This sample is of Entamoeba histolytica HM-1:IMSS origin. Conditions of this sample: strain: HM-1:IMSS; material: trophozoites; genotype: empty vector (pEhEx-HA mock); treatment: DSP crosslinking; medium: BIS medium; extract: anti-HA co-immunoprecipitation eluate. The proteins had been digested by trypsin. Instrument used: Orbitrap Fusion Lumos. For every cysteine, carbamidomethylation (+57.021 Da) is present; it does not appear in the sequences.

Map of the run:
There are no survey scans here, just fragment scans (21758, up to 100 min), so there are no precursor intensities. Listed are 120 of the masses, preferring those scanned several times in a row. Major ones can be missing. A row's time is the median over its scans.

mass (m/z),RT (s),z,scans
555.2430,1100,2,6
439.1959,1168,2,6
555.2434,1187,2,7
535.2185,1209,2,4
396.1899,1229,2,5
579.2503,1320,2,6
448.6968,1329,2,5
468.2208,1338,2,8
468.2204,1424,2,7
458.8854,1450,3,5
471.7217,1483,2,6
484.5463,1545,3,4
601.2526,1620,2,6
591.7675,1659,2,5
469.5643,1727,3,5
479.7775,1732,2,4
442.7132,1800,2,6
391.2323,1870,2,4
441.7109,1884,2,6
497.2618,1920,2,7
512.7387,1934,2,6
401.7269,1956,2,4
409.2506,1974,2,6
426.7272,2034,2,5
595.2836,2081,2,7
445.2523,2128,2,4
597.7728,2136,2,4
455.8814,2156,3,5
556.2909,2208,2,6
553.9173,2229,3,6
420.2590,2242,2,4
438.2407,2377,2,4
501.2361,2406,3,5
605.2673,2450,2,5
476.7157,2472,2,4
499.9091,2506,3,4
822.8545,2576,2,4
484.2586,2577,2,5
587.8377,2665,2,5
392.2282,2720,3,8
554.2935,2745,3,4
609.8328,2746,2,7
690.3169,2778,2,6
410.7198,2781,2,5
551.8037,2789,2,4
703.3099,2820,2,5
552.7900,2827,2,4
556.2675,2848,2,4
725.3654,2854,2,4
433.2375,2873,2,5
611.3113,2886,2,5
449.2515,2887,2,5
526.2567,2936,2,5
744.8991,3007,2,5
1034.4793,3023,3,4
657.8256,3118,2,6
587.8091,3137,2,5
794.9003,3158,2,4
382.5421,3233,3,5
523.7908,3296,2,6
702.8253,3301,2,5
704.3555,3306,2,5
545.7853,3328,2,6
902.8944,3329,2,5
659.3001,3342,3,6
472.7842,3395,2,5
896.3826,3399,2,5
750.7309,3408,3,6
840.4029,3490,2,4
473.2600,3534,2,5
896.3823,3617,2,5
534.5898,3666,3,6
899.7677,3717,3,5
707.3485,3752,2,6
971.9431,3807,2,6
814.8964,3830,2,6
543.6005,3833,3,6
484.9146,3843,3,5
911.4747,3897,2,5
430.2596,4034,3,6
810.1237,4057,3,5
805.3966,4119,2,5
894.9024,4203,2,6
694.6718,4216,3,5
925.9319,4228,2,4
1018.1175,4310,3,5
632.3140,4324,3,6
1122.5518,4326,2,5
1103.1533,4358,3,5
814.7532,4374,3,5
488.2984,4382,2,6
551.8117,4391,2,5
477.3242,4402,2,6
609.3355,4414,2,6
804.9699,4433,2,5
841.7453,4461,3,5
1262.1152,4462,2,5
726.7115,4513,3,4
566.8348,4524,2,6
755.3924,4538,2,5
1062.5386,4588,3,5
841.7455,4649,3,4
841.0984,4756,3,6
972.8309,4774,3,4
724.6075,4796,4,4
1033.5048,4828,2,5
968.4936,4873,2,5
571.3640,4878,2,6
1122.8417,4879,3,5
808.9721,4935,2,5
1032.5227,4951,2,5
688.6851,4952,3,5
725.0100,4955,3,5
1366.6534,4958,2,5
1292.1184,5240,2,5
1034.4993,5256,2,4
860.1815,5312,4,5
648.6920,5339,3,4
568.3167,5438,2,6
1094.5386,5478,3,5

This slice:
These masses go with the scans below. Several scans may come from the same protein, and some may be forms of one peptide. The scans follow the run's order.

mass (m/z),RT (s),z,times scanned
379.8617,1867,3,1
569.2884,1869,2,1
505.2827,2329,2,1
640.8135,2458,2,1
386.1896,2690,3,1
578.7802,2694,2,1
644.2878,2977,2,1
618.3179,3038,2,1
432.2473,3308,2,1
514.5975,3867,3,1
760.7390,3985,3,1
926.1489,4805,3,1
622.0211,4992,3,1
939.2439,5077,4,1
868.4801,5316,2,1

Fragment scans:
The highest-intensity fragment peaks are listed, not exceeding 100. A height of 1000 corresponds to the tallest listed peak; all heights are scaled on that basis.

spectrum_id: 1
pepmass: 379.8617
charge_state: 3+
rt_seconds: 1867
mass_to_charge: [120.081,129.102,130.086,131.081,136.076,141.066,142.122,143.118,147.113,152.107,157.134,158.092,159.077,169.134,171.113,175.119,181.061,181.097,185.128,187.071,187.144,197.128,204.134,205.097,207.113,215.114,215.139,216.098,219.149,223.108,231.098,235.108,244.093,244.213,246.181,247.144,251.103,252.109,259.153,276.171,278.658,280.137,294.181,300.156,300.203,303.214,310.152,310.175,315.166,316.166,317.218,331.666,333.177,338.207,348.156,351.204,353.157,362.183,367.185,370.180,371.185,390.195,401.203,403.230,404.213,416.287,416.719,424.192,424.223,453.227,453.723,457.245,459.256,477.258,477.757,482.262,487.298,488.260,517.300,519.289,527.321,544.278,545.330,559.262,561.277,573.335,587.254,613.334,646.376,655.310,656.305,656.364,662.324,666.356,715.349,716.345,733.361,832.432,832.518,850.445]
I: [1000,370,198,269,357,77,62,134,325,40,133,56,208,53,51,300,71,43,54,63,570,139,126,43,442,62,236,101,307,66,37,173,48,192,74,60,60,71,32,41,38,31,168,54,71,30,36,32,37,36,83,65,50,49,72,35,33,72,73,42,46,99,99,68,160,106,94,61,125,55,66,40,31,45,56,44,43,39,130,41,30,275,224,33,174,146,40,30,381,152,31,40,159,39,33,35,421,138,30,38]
Peak labels: {"y1 +K": 147.113, "y2 +Y": 310.175, "y3 +N": 424.223, "y4 +H": 561.277, "y5 +T": 662.324, "y5++": 331.666, "y6 +A": 733.361, "y6++": 367.185, "y7 +V": 832.432, "y7++": 416.719, "b2 +AS": 159.077, "y1-H2O": 129.102, "y1-NH3": 130.086, "y6-H2O": 715.349, "b2-H2O": 141.066, "a2": 131.081, "internal ATH": 310.152, "internal THN": 353.157, "internal ATHN": 424.192, "imm(F)": 120.081, "imm(Y)": 136.076}
Call: ASFVATHNYK
Conf.: very strong
Source protein: Uncharacterized protein (EHI_011550, C4M9J1)

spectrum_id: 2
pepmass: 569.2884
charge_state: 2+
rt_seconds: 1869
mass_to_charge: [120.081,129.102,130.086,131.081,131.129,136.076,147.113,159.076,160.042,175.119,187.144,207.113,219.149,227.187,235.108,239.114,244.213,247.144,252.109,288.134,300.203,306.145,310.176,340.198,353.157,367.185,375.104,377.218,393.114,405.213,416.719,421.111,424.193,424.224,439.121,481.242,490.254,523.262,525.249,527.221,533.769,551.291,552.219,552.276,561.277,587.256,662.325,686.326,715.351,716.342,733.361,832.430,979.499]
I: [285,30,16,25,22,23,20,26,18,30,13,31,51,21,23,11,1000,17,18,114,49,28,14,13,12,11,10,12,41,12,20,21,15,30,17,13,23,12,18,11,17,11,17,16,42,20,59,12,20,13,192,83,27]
The same neutral mass as scan 1, at another charge and at about the same time. Recurring here: scan 1's y1, y2, y4, y5, y6, y6++, y7 and y7++.
Peak labels: {"y1 +K": 147.113, "y2 +Y": 310.176, "y4 +HN": 561.277, "y5 +T": 662.325, "y6 +A": 733.361, "y6++": 367.185, "y7 +V": 832.430, "y7++": 416.719, "y8 +F": 979.499, "y8++": 490.254, "y9++ +S": 533.769, "b2 +AS": 159.076, "b3 +F": 306.145, "b4 +V": 405.213, "y1-H2O": 129.102, "y1-NH3": 130.086, "y6-H2O": 715.351, "y6-NH3": 716.342, "b3-H2O": 288.134, "a2": 131.081, "a4": 377.218, "internal SF-CO": 207.113, "internal FV-CO": 219.149, "internal SF": 235.108, "internal TH": 239.114, "internal FV": 247.144, "internal HN": 252.109, "internal THN": 353.157, "internal ATHN": 424.193, "imm(F)": 120.081, "imm(Y)": 136.076}
Call: ASFVATHNYK
Conf.: very strong
Source protein: Uncharacterized protein (EHI_011550, C4M9J1)

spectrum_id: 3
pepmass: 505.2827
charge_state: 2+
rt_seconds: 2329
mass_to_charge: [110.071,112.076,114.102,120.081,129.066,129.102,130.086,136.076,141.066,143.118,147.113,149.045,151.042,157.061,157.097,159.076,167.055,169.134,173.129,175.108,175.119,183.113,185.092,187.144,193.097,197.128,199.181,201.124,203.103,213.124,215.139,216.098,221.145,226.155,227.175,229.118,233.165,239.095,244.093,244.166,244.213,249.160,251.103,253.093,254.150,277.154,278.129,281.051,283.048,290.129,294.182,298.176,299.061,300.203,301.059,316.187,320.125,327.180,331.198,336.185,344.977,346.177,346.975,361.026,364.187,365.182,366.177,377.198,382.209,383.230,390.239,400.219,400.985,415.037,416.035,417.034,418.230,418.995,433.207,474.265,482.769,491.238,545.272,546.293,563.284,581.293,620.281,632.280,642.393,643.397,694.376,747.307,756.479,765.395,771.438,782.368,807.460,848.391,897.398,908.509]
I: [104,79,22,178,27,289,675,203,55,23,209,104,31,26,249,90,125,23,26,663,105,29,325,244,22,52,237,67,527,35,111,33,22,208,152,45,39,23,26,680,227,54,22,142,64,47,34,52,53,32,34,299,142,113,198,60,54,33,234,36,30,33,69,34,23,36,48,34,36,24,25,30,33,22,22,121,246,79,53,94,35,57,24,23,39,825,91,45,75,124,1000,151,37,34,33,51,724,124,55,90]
Peak labels: {"y1 +K": 147.113, "y2 +P": 244.166, "y3 +S": 331.198, "y4 +S": 418.230, "y5 +Y": 581.293, "y6 +I": 694.376, "y7 +I": 807.460, "y8 +T": 908.509, "b2 +TT": 203.103, "b3 +I": 316.187, "y1-H2O": 129.102, "y1-NH3": 130.086, "y2-H2O": 226.155, "y4-H2O": 400.219, "y5-H2O": 563.284, "b2-H2O": 185.092, "b3-H2O": 298.176, "a2": 175.108, "internal TI-CO": 187.144, "internal TI-H2O": 197.128, "internal II-CO": 199.181, "internal TI": 215.139, "internal II": 227.175, "internal IY-CO": 249.160, "internal YS": 251.103, "internal IY": 277.154, "internal IYS-H2O": 346.177, "internal IYS": 364.187, "internal IIY": 390.239, "imm(Y)": 136.076}
Call: TTIIYSSPK
Conf.: very strong
Source protein: Uncharacterized protein (EHI_011550, C4M9J1)

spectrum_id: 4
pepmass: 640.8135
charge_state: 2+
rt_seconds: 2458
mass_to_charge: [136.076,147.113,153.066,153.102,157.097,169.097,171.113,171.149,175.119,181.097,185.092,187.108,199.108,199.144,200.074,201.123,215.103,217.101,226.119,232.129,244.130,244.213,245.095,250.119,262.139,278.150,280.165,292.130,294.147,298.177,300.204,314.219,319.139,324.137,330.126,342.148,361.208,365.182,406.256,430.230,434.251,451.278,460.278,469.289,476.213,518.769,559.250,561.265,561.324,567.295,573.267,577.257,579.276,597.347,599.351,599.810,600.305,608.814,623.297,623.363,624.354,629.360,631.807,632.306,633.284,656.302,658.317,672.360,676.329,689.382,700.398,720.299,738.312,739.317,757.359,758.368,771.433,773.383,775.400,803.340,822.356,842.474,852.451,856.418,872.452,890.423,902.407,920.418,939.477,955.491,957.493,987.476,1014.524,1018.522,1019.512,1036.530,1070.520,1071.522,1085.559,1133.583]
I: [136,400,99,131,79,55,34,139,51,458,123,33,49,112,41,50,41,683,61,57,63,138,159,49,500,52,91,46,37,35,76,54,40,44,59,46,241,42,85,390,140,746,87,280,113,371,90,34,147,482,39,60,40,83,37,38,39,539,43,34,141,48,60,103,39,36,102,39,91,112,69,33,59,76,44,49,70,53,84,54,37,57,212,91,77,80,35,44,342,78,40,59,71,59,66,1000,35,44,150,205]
Peak labels: {"y1 +K": 147.113, "y2 +D": 262.139, "y3 +V": 361.208, "y4 +V": 460.278, "y5 +T": 561.324, "y6 +Q": 689.382, "y7 +Y": 852.451, "y8 +S": 939.477, "y9 +P": 1036.530, "y9++": 518.769, "y10 +P": 1133.583, "y10++": 567.295, "b2 +M(+15.99)P": 245.095, "b3 +P": 342.148, "b6 +SYQ": 720.299, "b8 +TV": 920.418, "y2-H2O": 244.130, "y6-NH3": 672.360, "y9-H2O": 1018.522, "y9-NH3": 1019.512, "b2-CH4SO": 181.097, "b3-CH4SO": 278.150, "b3-H2O": 324.137, "b4-CH4SO": 365.182, "b6-CH4SO": 656.302, "b7-H2O": 803.340, "b8-CH4SO": 856.418, "b8-H2O": 902.407, "b9-CH4SO": 955.491, "b10-CH4SO": 1070.520, "a2": 217.101, "precursor-CH4SO++": 608.814, "precursor-H2O++": 631.807, "internal PS-CO": 157.097, "internal VV-CO": 171.149, "internal PS": 185.092, "internal VD-CO": 187.108, "internal VV": 199.144, "internal TV": 201.123, "internal VD": 215.103, "internal YQ": 292.130, "internal PSYQ": 476.213, "internal PPSYQ": 573.267, "internal PSYQT": 577.257, "internal PSYQTV": 676.329, "imm(Y)": 136.076, "b10-CH4SO isotope": 1071.522}
Call: M(+15.99)PPSYQTVVDK
Conf.: very strong
Source protein: Uncharacterized protein (EHI_011550, C4M9J1)

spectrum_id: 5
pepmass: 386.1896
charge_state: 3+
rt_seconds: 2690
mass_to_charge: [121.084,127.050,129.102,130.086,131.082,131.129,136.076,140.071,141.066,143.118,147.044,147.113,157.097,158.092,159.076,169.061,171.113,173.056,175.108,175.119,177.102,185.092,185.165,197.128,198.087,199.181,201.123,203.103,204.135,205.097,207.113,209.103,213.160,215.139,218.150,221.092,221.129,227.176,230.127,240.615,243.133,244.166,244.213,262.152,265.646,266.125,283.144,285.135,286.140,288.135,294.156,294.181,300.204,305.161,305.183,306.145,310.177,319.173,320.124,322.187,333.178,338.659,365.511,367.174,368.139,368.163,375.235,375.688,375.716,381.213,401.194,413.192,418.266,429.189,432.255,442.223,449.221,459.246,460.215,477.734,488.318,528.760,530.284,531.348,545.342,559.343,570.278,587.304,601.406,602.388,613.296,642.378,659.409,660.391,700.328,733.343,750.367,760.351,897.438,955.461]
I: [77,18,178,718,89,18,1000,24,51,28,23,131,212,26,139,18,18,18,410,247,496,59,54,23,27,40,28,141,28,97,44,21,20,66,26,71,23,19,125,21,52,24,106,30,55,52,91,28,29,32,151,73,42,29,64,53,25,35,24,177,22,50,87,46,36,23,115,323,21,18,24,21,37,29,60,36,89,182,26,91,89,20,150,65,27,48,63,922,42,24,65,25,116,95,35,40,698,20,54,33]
Peak labels: {"y1 +R": 175.119, "y2 +F": 322.187, "y3 +H": 459.246, "y3++": 230.127, "y4 +A": 530.284, "y4++": 265.646, "y5 +G": 587.304, "y5++": 294.156, "y6 +Y": 750.367, "y6++": 375.688, "y7 +F": 897.438, "y7++": 449.221, "y8++ +G": 477.734, "b2 +TT": 203.103, "y1-NH3": 158.092, "y2-NH3": 305.161, "y3-NH3": 442.223, "y5-NH3": 570.278, "y6-NH3": 733.343, "y6-NH3++": 367.174, "b2-H2O": 185.092, "a2": 175.108, "internal TG-CO": 131.082, "internal TG-H2O": 141.066, "internal TG": 159.076, "internal GF-CO": 177.102, "internal GF": 205.097, "internal AH": 209.103, "internal YG": 221.092, "internal GAH": 266.125, "internal HF": 285.135, "internal TGF-H2O": 288.135, "internal TGF": 306.145, "internal GFY": 368.163, "internal GAHF": 413.192, "internal YGAH": 429.189, "imm(Y)": 136.076}
Call: TTGFYGAHFR
Conf.: very strong
Source protein: Uncharacterized protein (EHI_011550, C4M9J1)

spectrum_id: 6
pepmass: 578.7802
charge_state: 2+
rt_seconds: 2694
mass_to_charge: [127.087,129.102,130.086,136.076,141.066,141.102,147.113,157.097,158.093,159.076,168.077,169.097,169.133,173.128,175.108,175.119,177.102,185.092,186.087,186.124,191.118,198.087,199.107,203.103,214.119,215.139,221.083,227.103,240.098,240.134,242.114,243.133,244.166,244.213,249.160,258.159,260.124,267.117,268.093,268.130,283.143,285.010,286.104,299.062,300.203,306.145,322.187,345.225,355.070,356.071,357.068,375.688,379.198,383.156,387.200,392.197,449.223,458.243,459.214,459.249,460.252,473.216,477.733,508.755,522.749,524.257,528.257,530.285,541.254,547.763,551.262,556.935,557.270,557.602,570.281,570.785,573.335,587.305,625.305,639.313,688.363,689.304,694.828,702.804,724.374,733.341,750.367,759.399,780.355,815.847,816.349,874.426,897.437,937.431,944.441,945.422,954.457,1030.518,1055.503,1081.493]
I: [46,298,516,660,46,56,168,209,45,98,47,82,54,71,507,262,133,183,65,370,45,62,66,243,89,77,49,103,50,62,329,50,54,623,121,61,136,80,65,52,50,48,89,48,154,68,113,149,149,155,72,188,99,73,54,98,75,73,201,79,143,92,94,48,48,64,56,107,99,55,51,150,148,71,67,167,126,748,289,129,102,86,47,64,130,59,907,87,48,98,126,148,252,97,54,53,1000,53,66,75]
The same neutral mass as scan 5, in a different charge state and at about the same time. The peaks in common include scan 5's y3, y4, y5, y6, y6++, y7, y7++ and y8++.
Peak labels: {"y1 +R": 175.119, "y2 +F": 322.187, "y3 +H": 459.249, "y4 +A": 530.285, "y5 +G": 587.305, "y6 +Y": 750.367, "y6++": 375.688, "y7 +F": 897.437, "y7++": 449.223, "y8 +G": 954.457, "y8++": 477.733, "y9 +T": 1055.503, "y9++": 528.257, "b2 +TT": 203.103, "b3 +G": 260.124, "y1-NH3": 158.093, "y5-NH3": 570.281, "y6-NH3": 733.341, "y8-NH3": 937.431, "b2-H2O": 185.092, "b3-H2O": 242.114, "a2": 175.108, "internal TG-H2O": 141.066, "internal TG": 159.076, "internal TGF": 306.145, "imm(Y)": 136.076}
Call: TTGFYGAHFR
Conf.: very strong
Source protein: Uncharacterized protein (EHI_011550, C4M9J1)

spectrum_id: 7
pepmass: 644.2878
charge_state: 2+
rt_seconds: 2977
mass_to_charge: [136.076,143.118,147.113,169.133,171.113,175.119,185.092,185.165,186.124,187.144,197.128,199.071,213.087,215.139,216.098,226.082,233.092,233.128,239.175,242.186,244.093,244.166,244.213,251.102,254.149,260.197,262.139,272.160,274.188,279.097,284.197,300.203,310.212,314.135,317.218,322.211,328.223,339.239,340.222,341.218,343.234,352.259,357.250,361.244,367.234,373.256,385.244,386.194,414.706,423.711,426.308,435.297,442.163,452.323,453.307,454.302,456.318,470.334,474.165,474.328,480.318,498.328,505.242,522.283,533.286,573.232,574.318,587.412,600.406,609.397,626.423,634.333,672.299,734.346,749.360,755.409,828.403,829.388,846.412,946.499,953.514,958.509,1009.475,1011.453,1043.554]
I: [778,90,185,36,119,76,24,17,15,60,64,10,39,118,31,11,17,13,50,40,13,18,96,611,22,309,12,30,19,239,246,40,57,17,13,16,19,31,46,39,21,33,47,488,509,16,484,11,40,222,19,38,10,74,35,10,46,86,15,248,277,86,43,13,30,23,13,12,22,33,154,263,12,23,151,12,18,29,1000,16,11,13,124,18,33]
Peak labels: {"y1 +R": 175.119, "y2 +V": 274.188, "y3 +V": 373.256, "y4 +C": 533.286, "y5 +T": 634.333, "y6 +D": 749.360, "y7 +P": 846.412, "y7++": 423.711, "y8 +Y": 1009.475, "y8++": 505.242, "b2 +DY": 279.097, "b3 +Y": 442.163, "y7-H2O": 828.403, "y7-NH3": 829.388, "y7-H2O++": 414.706, "a2": 251.102, "internal PD-CO": 185.092, "internal PD": 213.087, "internal PDT": 314.135, "internal PDTC": 474.165, "internal PDTCV": 573.232, "internal PDTCVV": 672.299, "imm(Y)": 136.076}
Call: DYYPDTCVVR
Conf.: very strong
Source protein: Uncharacterized protein (EHI_011550, C4M9J1)

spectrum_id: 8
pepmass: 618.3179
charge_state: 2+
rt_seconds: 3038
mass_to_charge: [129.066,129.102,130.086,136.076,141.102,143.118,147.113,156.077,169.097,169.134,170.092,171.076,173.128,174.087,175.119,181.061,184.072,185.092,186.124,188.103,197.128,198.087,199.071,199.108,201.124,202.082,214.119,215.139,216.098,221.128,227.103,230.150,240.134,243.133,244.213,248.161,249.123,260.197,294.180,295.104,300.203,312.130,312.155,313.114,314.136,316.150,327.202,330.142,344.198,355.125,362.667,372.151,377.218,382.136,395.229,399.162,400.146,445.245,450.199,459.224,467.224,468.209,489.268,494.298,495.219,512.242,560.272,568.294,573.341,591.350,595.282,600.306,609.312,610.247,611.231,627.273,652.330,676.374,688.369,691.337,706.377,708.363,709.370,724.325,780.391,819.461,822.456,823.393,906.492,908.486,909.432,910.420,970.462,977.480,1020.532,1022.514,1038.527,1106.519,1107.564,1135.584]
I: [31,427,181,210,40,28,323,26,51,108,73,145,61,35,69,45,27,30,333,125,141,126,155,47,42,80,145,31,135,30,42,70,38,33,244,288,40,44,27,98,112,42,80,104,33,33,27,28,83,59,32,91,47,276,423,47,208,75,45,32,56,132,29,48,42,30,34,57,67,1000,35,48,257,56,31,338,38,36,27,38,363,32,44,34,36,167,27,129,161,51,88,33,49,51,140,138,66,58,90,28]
Peak labels: {"y1 +K": 147.113, "y2 +T": 248.161, "y3 +F": 395.229, "y4 +V": 494.298, "y5 +P": 591.350, "y6 +D": 706.377, "y7 +L": 819.461, "y8 +S": 906.492, "y9 +N": 1020.532, "y10 +S": 1107.564, "b2 +QS": 216.098, "b3 +N": 330.142, "y1-H2O": 129.102, "y1-NH3": 130.086, "y2-H2O": 230.150, "y3-H2O": 377.218, "y5-H2O": 573.341, "y6-H2O": 688.369, "b2-H2O": 198.087, "b2-NH3": 199.071, "b3-H2O": 312.130, "b3-NH3": 313.114, "b4-H2O": 399.162, "b4-NH3": 400.146, "b5-H2O": 512.242, "b6-H2O": 627.273, "b7-H2O": 724.325, "b8-H2O": 823.393, "b9-H2O": 970.462, "a2": 188.103, "precursor-H2O++": 609.312, "internal PV-CO": 169.134, "internal SL-CO": 173.128, "internal SN-CO": 174.087, "internal SN-H2O": 184.072, "internal PV": 197.128, "internal SL": 201.124, "internal SN": 202.082, "internal FT-CO": 221.128, "internal FT": 249.123, "internal DPV": 312.155, "internal SLD": 316.150, "internal PVF": 344.198, "internal PVFT": 445.245, "internal DPVF": 459.224}
Call: QSNSLDPVFTK
Conf.: very strong
Source protein: Uncharacterized protein (EHI_011550, C4M9J1)

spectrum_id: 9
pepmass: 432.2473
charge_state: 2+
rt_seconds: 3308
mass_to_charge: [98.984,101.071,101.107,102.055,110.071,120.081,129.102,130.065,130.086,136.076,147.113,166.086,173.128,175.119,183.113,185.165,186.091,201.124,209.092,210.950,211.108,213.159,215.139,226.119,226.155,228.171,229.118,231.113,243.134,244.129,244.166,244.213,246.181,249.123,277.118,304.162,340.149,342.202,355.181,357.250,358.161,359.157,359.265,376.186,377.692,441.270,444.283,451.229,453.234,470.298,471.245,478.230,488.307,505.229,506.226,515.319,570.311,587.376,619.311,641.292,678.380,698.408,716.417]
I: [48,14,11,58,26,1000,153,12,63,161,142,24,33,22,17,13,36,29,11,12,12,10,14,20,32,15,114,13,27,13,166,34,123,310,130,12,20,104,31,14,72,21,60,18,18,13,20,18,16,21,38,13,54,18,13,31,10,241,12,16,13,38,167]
Peak labels: {"y1 +K": 147.113, "y2 +V": 246.181, "y3 +I": 359.265, "y4 +E": 488.307, "y5 +V": 587.376, "y6 +E": 716.417, "b2 +FE": 277.118, "b3 +V": 376.186, "b4 +E": 505.229, "y1-H2O": 129.102, "y1-NH3": 130.086, "y2-H2O": 228.171, "y4-H2O": 470.298, "y6-H2O": 698.408, "a2": 249.123, "internal IV-CO": 185.165, "internal IV": 213.159, "internal EI-CO": 215.139, "internal EI": 243.134, "internal EVE-H2O": 340.149, "internal VEI": 342.202, "internal EVE": 358.161, "internal VEIV": 441.270, "internal EVEI": 471.245, "imm(K)": 101.107, "imm(E)": 102.055, "imm(F)": 120.081}
Call: FEVEIVK
Conf.: very strong
Source protein: Uncharacterized protein (EHI_011550, C4M9J1)
Probably mixed in: IDKDFYASLPK (3+), giving b2 229.118, y2 244.166, y3 357.250, y4 444.283, y5 515.319, b5 619.311, y6 678.380

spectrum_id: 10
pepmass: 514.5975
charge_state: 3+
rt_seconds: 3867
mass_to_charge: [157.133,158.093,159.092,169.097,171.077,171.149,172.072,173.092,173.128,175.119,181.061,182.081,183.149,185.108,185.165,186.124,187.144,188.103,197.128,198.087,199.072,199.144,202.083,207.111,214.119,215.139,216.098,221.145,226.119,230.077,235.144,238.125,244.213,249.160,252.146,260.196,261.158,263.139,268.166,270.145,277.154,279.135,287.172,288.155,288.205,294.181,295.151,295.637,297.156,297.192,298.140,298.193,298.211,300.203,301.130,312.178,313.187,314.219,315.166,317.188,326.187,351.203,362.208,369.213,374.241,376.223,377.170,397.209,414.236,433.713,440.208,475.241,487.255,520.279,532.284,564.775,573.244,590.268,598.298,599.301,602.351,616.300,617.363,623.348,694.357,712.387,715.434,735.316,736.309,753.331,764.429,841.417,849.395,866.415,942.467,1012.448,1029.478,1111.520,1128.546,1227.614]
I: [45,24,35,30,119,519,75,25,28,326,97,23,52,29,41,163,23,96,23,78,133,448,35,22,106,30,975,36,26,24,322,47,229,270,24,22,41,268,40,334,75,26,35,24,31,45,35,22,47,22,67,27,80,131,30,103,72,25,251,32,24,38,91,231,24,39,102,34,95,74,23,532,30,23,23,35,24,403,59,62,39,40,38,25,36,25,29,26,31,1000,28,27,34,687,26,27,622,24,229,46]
Peak labels: {"y1 +R": 175.119, "y2 +H": 312.178, "y3 +Y": 475.241, "y3++": 238.125, "y4 +D": 590.268, "y4++": 295.637, "y5 +Y": 753.331, "y5++": 377.170, "y6 +L": 866.415, "y6++": 433.713, "y7 +Y": 1029.478, "y8 +V": 1128.546, "y8++": 564.775, "y9 +V": 1227.614, "b2 +TN": 216.098, "b3 +V": 315.166, "b4 +V": 414.236, "y1-NH3": 158.093, "y2-NH3": 295.151, "y4-NH3": 573.244, "y5-H2O": 735.316, "y5-NH3": 736.309, "y6-NH3": 849.395, "y7-NH3": 1012.448, "y8-NH3": 1111.520, "b2-H2O": 198.087, "b2-NH3": 199.072, "b3-H2O": 297.156, "b3-NH3": 298.140, "b4-NH3": 397.209, "a2": 188.103, "a3": 287.172, "internal VV-CO": 171.149, "internal NV-CO": 186.124, "internal VV": 199.144, "internal NV": 214.119, "internal VY-CO": 235.144, "internal YL-CO": 249.160, "internal VY": 263.139, "internal YL": 277.154, "internal VVV": 298.211, "internal YH": 301.130, "internal NVV": 313.187, "internal VVY": 362.208, "internal VYL": 376.223}
Call: TNVVVYLYDYHR
Conf.: very strong
Source protein: Uncharacterized protein (EHI_011550, C4M9J1)

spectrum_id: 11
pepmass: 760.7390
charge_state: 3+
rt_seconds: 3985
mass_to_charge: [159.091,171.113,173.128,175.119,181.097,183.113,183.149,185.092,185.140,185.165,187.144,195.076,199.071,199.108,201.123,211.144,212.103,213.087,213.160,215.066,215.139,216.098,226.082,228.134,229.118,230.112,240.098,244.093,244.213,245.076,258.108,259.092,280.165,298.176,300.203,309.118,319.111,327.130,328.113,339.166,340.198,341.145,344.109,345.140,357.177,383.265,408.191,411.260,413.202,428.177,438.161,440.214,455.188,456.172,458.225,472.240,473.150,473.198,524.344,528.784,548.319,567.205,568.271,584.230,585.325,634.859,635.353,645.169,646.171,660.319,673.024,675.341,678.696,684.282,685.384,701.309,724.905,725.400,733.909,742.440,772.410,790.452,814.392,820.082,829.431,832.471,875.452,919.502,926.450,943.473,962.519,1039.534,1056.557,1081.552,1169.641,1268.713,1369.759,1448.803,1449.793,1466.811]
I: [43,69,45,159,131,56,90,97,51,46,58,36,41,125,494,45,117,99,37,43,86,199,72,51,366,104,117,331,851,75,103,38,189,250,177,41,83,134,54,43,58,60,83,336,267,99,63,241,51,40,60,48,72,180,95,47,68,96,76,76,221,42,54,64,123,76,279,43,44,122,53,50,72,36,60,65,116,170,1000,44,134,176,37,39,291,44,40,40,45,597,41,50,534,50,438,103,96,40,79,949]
Peak labels: {"y1 +R": 175.119, "y4 +PLY": 548.319, "y5 +S": 635.353, "y6 +H": 772.410, "y7 +G": 829.431, "y8 +N": 943.473, "y8++": 472.240, "y9 +I": 1056.557, "y9++": 528.784, "y10 +I": 1169.641, "y10++": 585.325, "y11 +V": 1268.713, "y11++": 634.859, "y12 +T": 1369.759, "y12++": 685.384, "y13 +P": 1466.811, "y13++": 733.909, "y14++ +I": 790.452, "y17++ +TNE": 962.519, "b2 +VE": 229.118, "b3 +Q": 357.177, "b4 +T": 458.225, "b6 +NE": 701.309, "b7 +I": 814.392, "y8-NH3": 926.450, "y9-NH3": 1039.534, "y13-H2O": 1448.803, "y13-NH3": 1449.793, "y13-H2O++": 724.905, "y13-NH3++": 725.400, "b3-H2O": 339.166, "b4-H2O": 440.214, "b6-NH3": 684.282, "a2": 201.123, "internal PT-CO": 171.113, "internal PT-H2O": 181.097, "internal IP-CO": 183.149, "internal SP": 185.092, "internal VI-CO": 185.165, "internal PT": 199.108, "internal IP": 211.144, "internal QT-H2O": 212.103, "internal VI": 213.160, "internal TN": 216.098, "internal NE-H2O": 226.082, "internal IN": 228.134, "internal QT": 230.112, "internal EQ-H2O": 240.098, "internal NE": 244.093, "internal EQ": 258.108, "internal PTV-H2O": 280.165, "internal PTV": 298.176, "internal TNE-H2O": 327.130, "internal TNE": 345.140, "internal IPTV": 411.260, "internal EQTN": 473.198, "internal PTVII": 524.344}
Call: VEQTNEIPTVIINGHSPLYR
Conf.: very strong
Source protein: Uncharacterized protein (EHI_011550, C4M9J1)

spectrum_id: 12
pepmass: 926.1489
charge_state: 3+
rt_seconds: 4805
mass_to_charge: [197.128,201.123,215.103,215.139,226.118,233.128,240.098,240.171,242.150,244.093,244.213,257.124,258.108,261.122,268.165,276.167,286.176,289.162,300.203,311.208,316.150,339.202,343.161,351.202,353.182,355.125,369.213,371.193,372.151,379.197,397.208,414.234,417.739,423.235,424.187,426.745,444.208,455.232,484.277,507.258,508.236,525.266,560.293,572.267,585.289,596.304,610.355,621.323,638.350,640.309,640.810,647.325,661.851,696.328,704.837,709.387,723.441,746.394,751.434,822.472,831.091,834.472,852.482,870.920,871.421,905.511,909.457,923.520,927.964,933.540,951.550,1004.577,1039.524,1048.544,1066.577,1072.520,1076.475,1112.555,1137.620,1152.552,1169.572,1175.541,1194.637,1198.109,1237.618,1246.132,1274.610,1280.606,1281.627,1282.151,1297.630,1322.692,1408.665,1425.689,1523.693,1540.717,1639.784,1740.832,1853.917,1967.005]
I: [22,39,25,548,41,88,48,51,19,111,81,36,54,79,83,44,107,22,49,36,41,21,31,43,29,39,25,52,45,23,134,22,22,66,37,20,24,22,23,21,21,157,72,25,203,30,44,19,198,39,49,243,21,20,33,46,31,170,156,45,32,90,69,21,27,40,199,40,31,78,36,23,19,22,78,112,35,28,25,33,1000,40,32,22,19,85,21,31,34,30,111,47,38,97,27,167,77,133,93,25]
Peak labels: {"y2 +TR": 276.167, "y3 +F": 423.235, "y4 +H": 560.293, "y5 +S": 647.325, "y6 +V": 746.394, "y7 +Y": 909.457, "y7++": 455.232, "y8 +Y": 1072.520, "y9 +P": 1169.572, "y9++": 585.289, "y10 +Q": 1297.630, "y11 +Q": 1425.689, "y12 +D": 1540.717, "y13 +V": 1639.784, "y14 +T": 1740.832, "y14++": 870.920, "y15 +L": 1853.917, "y16 +I": 1967.005, "y18++ +EQ": 1112.555, "y21++ +PGI": 1246.132, "y21+++": 831.091, "b2 +TL": 215.139, "b3 +A": 286.176, "b9": 923.520, "y9-NH3": 1152.552, "y10-NH3": 1280.606, "y10-H2O++": 640.309, "y10-NH3++": 640.810, "y11-NH3": 1408.665, "y11-NH3++": 704.837, "y12-NH3": 1523.693, "y17-NH3++": 1039.524, "y21-NH3++": 1237.618, "b2-H2O": 197.128, "b3-H2O": 268.165, "b9-H2O": 905.511, "internal TV": 201.123, "internal VD": 215.103, "internal QP": 226.118, "internal PY-CO": 233.128, "internal EQ-H2O": 240.098, "internal QI": 242.150, "internal DQ": 244.093, "internal QQ": 257.124, "internal EQ": 258.108, "internal PY": 261.122, "internal TVD": 316.150, "internal LAPG": 339.202, "internal VDQ": 343.161, "internal IEQ-H2O": 353.182, "internal IEQ": 371.193, "internal DQQ": 372.151, "internal PGIE": 397.208, "internal PYY": 424.187, "internal TVDQ": 444.208, "internal IEQI": 484.277, "internal PGIEQ": 525.266, "internal PGIEQI": 638.350, "y14++ isotope": 871.421}
Call: TLAPGIEQILTVDQQPYYVSHFTR
Conf.: very strong
Source protein: Uncharacterized protein (EHI_011550, C4M9J1)

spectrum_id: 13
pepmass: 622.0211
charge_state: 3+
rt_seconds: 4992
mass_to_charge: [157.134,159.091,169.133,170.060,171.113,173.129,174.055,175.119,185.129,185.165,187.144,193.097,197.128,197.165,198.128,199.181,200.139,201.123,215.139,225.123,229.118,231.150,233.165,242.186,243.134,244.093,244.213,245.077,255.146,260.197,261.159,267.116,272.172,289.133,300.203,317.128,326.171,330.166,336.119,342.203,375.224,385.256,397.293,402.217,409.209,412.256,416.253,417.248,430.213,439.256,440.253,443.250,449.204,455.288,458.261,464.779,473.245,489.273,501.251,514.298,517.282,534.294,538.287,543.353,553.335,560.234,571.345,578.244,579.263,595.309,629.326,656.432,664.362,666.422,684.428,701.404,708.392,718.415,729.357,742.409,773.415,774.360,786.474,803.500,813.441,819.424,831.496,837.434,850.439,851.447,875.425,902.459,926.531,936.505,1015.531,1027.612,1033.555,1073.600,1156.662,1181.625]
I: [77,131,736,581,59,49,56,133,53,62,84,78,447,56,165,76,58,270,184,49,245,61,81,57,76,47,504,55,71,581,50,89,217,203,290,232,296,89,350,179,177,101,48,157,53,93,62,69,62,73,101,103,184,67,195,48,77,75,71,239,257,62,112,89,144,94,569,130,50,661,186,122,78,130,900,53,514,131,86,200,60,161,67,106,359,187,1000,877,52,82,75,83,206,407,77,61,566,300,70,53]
Peak labels: {"y2 +IK": 260.197, "y3 +D": 375.224, "y4 +Y": 538.287, "y5 +G": 595.309, "y6 +I": 708.392, "y7 +E": 837.434, "y8 +V": 936.505, "y9 +P": 1033.555, "y9++": 517.282, "b4": 458.261, "b5 +I": 571.345, "b6 +L": 684.428, "b7 +F": 831.496, "b7++": 416.253, "b8++ +P": 464.779, "b9 +V": 1027.612, "b10 +E": 1156.662, "y2-H2O": 242.186, "y7-H2O": 819.424, "b4-H2O": 440.253, "b5-H2O": 553.335, "b6-H2O": 666.422, "a5": 543.353, "a6": 656.432, "a7": 803.500, "internal PV-CO": 169.133, "internal IG": 171.113, "internal TI-CO": 187.144, "internal PV": 197.128, "internal ID-CO": 201.123, "internal TI": 215.139, "internal EI-H2O": 225.123, "internal ID": 229.118, "internal LF-CO": 233.165, "internal EI": 243.134, "internal LF": 261.159, "internal PVE": 326.171, "internal TID": 330.166, "internal GYD": 336.119, "internal IDI": 342.203, "internal PVEI": 439.256, "internal TIDI": 443.250, "internal IGYD": 449.204, "internal IDIL": 455.288, "internal DILF": 489.273}
Call: KTIDILFPVEIGYDIK
Conf.: very strong
Source protein: Uncharacterized protein (EHI_011550, C4M9J1)

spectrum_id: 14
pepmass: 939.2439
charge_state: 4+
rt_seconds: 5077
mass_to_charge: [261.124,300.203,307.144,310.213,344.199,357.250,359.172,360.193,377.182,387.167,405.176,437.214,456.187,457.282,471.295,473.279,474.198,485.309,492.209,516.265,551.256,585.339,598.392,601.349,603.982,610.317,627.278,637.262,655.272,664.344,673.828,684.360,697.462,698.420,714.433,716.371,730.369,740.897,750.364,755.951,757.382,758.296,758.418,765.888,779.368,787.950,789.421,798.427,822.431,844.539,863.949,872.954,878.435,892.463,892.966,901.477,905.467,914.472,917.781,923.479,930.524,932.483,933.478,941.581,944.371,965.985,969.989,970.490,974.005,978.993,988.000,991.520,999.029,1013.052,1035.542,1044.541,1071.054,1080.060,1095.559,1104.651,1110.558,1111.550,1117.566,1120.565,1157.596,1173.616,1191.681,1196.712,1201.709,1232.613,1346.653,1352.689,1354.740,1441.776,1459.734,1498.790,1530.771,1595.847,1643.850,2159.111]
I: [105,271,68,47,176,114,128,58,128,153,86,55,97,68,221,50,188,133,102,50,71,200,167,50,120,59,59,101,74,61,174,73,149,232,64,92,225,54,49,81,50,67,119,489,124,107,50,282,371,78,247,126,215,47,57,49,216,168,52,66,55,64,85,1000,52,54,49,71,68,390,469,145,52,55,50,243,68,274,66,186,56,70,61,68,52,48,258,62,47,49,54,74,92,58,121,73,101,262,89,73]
Peak labels: {"y3 +LPK": 357.250, "y4 +Q": 485.309, "y5 +I": 598.392, "y6 +V": 697.462, "y8 +PF": 941.581, "y8++": 471.295, "y9 +Y": 1104.651, "y10 +S": 1191.681, "y11 +Y": 1354.740, "y12 +S": 1441.776, "y13 +G": 1498.790, "y14 +P": 1595.847, "y14++": 798.427, "b2 +YP": 261.124, "b3 +V": 360.193, "b4 +L": 473.279, "b10": 1232.613, "b11 +N": 1346.653, "b11++": 673.828, "b12 +I": 1459.734, "b12++": 730.369, "b13 +A": 1530.771, "b13++": 765.888, "b14 +L": 1643.850, "b14++": 822.431, "b15++ +T": 872.954, "b16++ +T": 923.479, "b17++ +E": 988.000, "b18++ +L": 1044.541, "b19 +A": 2159.111, "b19++": 1080.060, "y13-H2O++": 740.897, "y14-H2O++": 789.421, "b13-NH3++": 757.382, "b15-H2O++": 863.949, "b16-H2O++": 914.472, "b17-H2O++": 978.993, "b18-H2O++": 1035.542, "b19-H2O++": 1071.054, "internal PVL": 310.213, "internal PFV": 344.199, "internal PGSY": 405.176, "internal PFVI": 457.282, "internal PGSYS": 492.209, "internal PFVIQ": 585.339, "internal PGSYSY": 655.272, "internal PFVIQL": 698.420}
Call: YPVLEELHNHNIALTTELAPGSYSYPFVIQLPK
Conf.: very strong
Source protein: Uncharacterized protein (EHI_011550, C4M9J1)

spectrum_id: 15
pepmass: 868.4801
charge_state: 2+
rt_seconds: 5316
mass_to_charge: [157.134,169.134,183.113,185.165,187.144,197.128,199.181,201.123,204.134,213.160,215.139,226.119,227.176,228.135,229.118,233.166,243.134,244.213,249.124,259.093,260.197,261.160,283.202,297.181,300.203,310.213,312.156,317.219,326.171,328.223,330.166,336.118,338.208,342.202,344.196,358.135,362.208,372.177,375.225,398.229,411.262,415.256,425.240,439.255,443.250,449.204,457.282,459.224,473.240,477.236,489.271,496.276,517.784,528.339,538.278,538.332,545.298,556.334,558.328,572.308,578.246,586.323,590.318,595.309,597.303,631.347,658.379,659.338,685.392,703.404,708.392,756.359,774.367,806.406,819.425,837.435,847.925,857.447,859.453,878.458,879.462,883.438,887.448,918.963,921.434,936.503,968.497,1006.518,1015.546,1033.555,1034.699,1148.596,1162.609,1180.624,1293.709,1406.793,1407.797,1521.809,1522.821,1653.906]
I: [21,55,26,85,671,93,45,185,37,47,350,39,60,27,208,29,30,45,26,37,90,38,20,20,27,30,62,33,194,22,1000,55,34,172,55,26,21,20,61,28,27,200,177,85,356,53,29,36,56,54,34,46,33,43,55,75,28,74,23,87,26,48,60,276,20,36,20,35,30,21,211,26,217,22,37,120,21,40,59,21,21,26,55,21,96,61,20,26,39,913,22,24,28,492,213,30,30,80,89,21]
Against scan 13, this peptide measures about 128.10 Da lighter. Shared peaks include that scan's y2, y3, y5, y6, y7, y8 and y9. Shifted by that mass: that scan's b4 to 330.166 (b3 here), b5 to 443.250 (b4 here), b6 to 556.334 (b5 here), b7 to 703.404 (b6 here).
Peak labels: {"y2 +IK": 260.197, "y3 +D": 375.225, "y5 +GY": 595.309, "y6 +I": 708.392, "y7 +E": 837.435, "y8 +V": 936.503, "y9 +P": 1033.555, "y10 +F": 1180.624, "y11 +L": 1293.709, "y12 +I": 1406.793, "y13 +D": 1521.809, "b2 +TI": 215.139, "b3 +D": 330.166, "b4 +I": 443.250, "b5 +L": 556.334, "b6 +F": 703.404, "y7-H2O": 819.425, "y9-H2O": 1015.546, "y10-H2O": 1162.609, "b2-H2O": 197.128, "b3-H2O": 312.156, "b4-H2O": 425.240, "b6-H2O": 685.392, "a2": 187.144, "a4": 415.256, "a5": 528.339, "internal IL-CO": 199.181, "internal ID-CO": 201.123, "internal IL": 227.176, "internal ID": 229.118, "internal LF-CO": 233.166, "internal EI": 243.134, "internal LF": 261.160, "internal PVE": 326.171, "internal GYD": 336.118, "internal IDI": 342.202, "internal FPV": 344.196, "internal PVEI": 439.255, "internal IGYD": 449.204, "internal LFPV": 457.282, "internal FPVE": 473.240, "internal DILF": 489.271, "internal PVEIG": 496.276, "internal PVEIGY": 659.338, "y12 isotope": 1407.797, "y13 isotope": 1522.821}
Call: TIDILFPVEIGYDIK
Conf.: very strong
Source protein: Uncharacterized protein (EHI_011550, C4M9J1)

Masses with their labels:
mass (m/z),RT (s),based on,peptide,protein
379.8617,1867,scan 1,ASFVATHNYK,Uncharacterized protein (C4M9J1)
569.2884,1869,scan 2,ASFVATHNYK,Uncharacterized protein (C4M9J1)
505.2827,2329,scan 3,TTIIYSSPK,Uncharacterized protein (C4M9J1)
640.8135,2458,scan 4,M(+15.99)PPSYQTVVDK,Uncharacterized protein (C4M9J1)
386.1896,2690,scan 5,TTGFYGAHFR,Uncharacterized protein (C4M9J1)
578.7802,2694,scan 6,TTGFYGAHFR,Uncharacterized protein (C4M9J1)
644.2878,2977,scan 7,DYYPDTCVVR,Uncharacterized protein (C4M9J1)
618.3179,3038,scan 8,QSNSLDPVFTK,Uncharacterized protein (C4M9J1)
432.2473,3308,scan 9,FEVEIVK,Uncharacterized protein (C4M9J1)
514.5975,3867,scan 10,TNVVVYLYDYHR,Uncharacterized protein (C4M9J1)
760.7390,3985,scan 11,VEQTNEIPTVIINGHSPLYR,Uncharacterized protein (C4M9J1)
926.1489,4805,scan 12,TLAPGIEQILTVDQQPYYVSHFTR,Uncharacterized protein (C4M9J1)
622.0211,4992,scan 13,KTIDILFPVEIGYDIK,Uncharacterized protein (C4M9J1)
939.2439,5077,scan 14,YPVLEELHNHNIALTTELAPGSYSYPFVIQLPK,Uncharacterized protein (C4M9J1)
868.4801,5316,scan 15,TIDILFPVEIGYDIK,Uncharacterized protein (C4M9J1)

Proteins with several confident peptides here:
- Scans 1, 2, 3, 4, 5, 6, 7, 8, 9, 10, 11, 12, 13, 14 and 15: 13 peptides of Uncharacterized protein (EHI_011550, C4M9J1). These scans cover residues 75-116, 212-221, 279-294, 315-359, 430-436, 467-477, 490-501 and 552-581 of its 615 residues.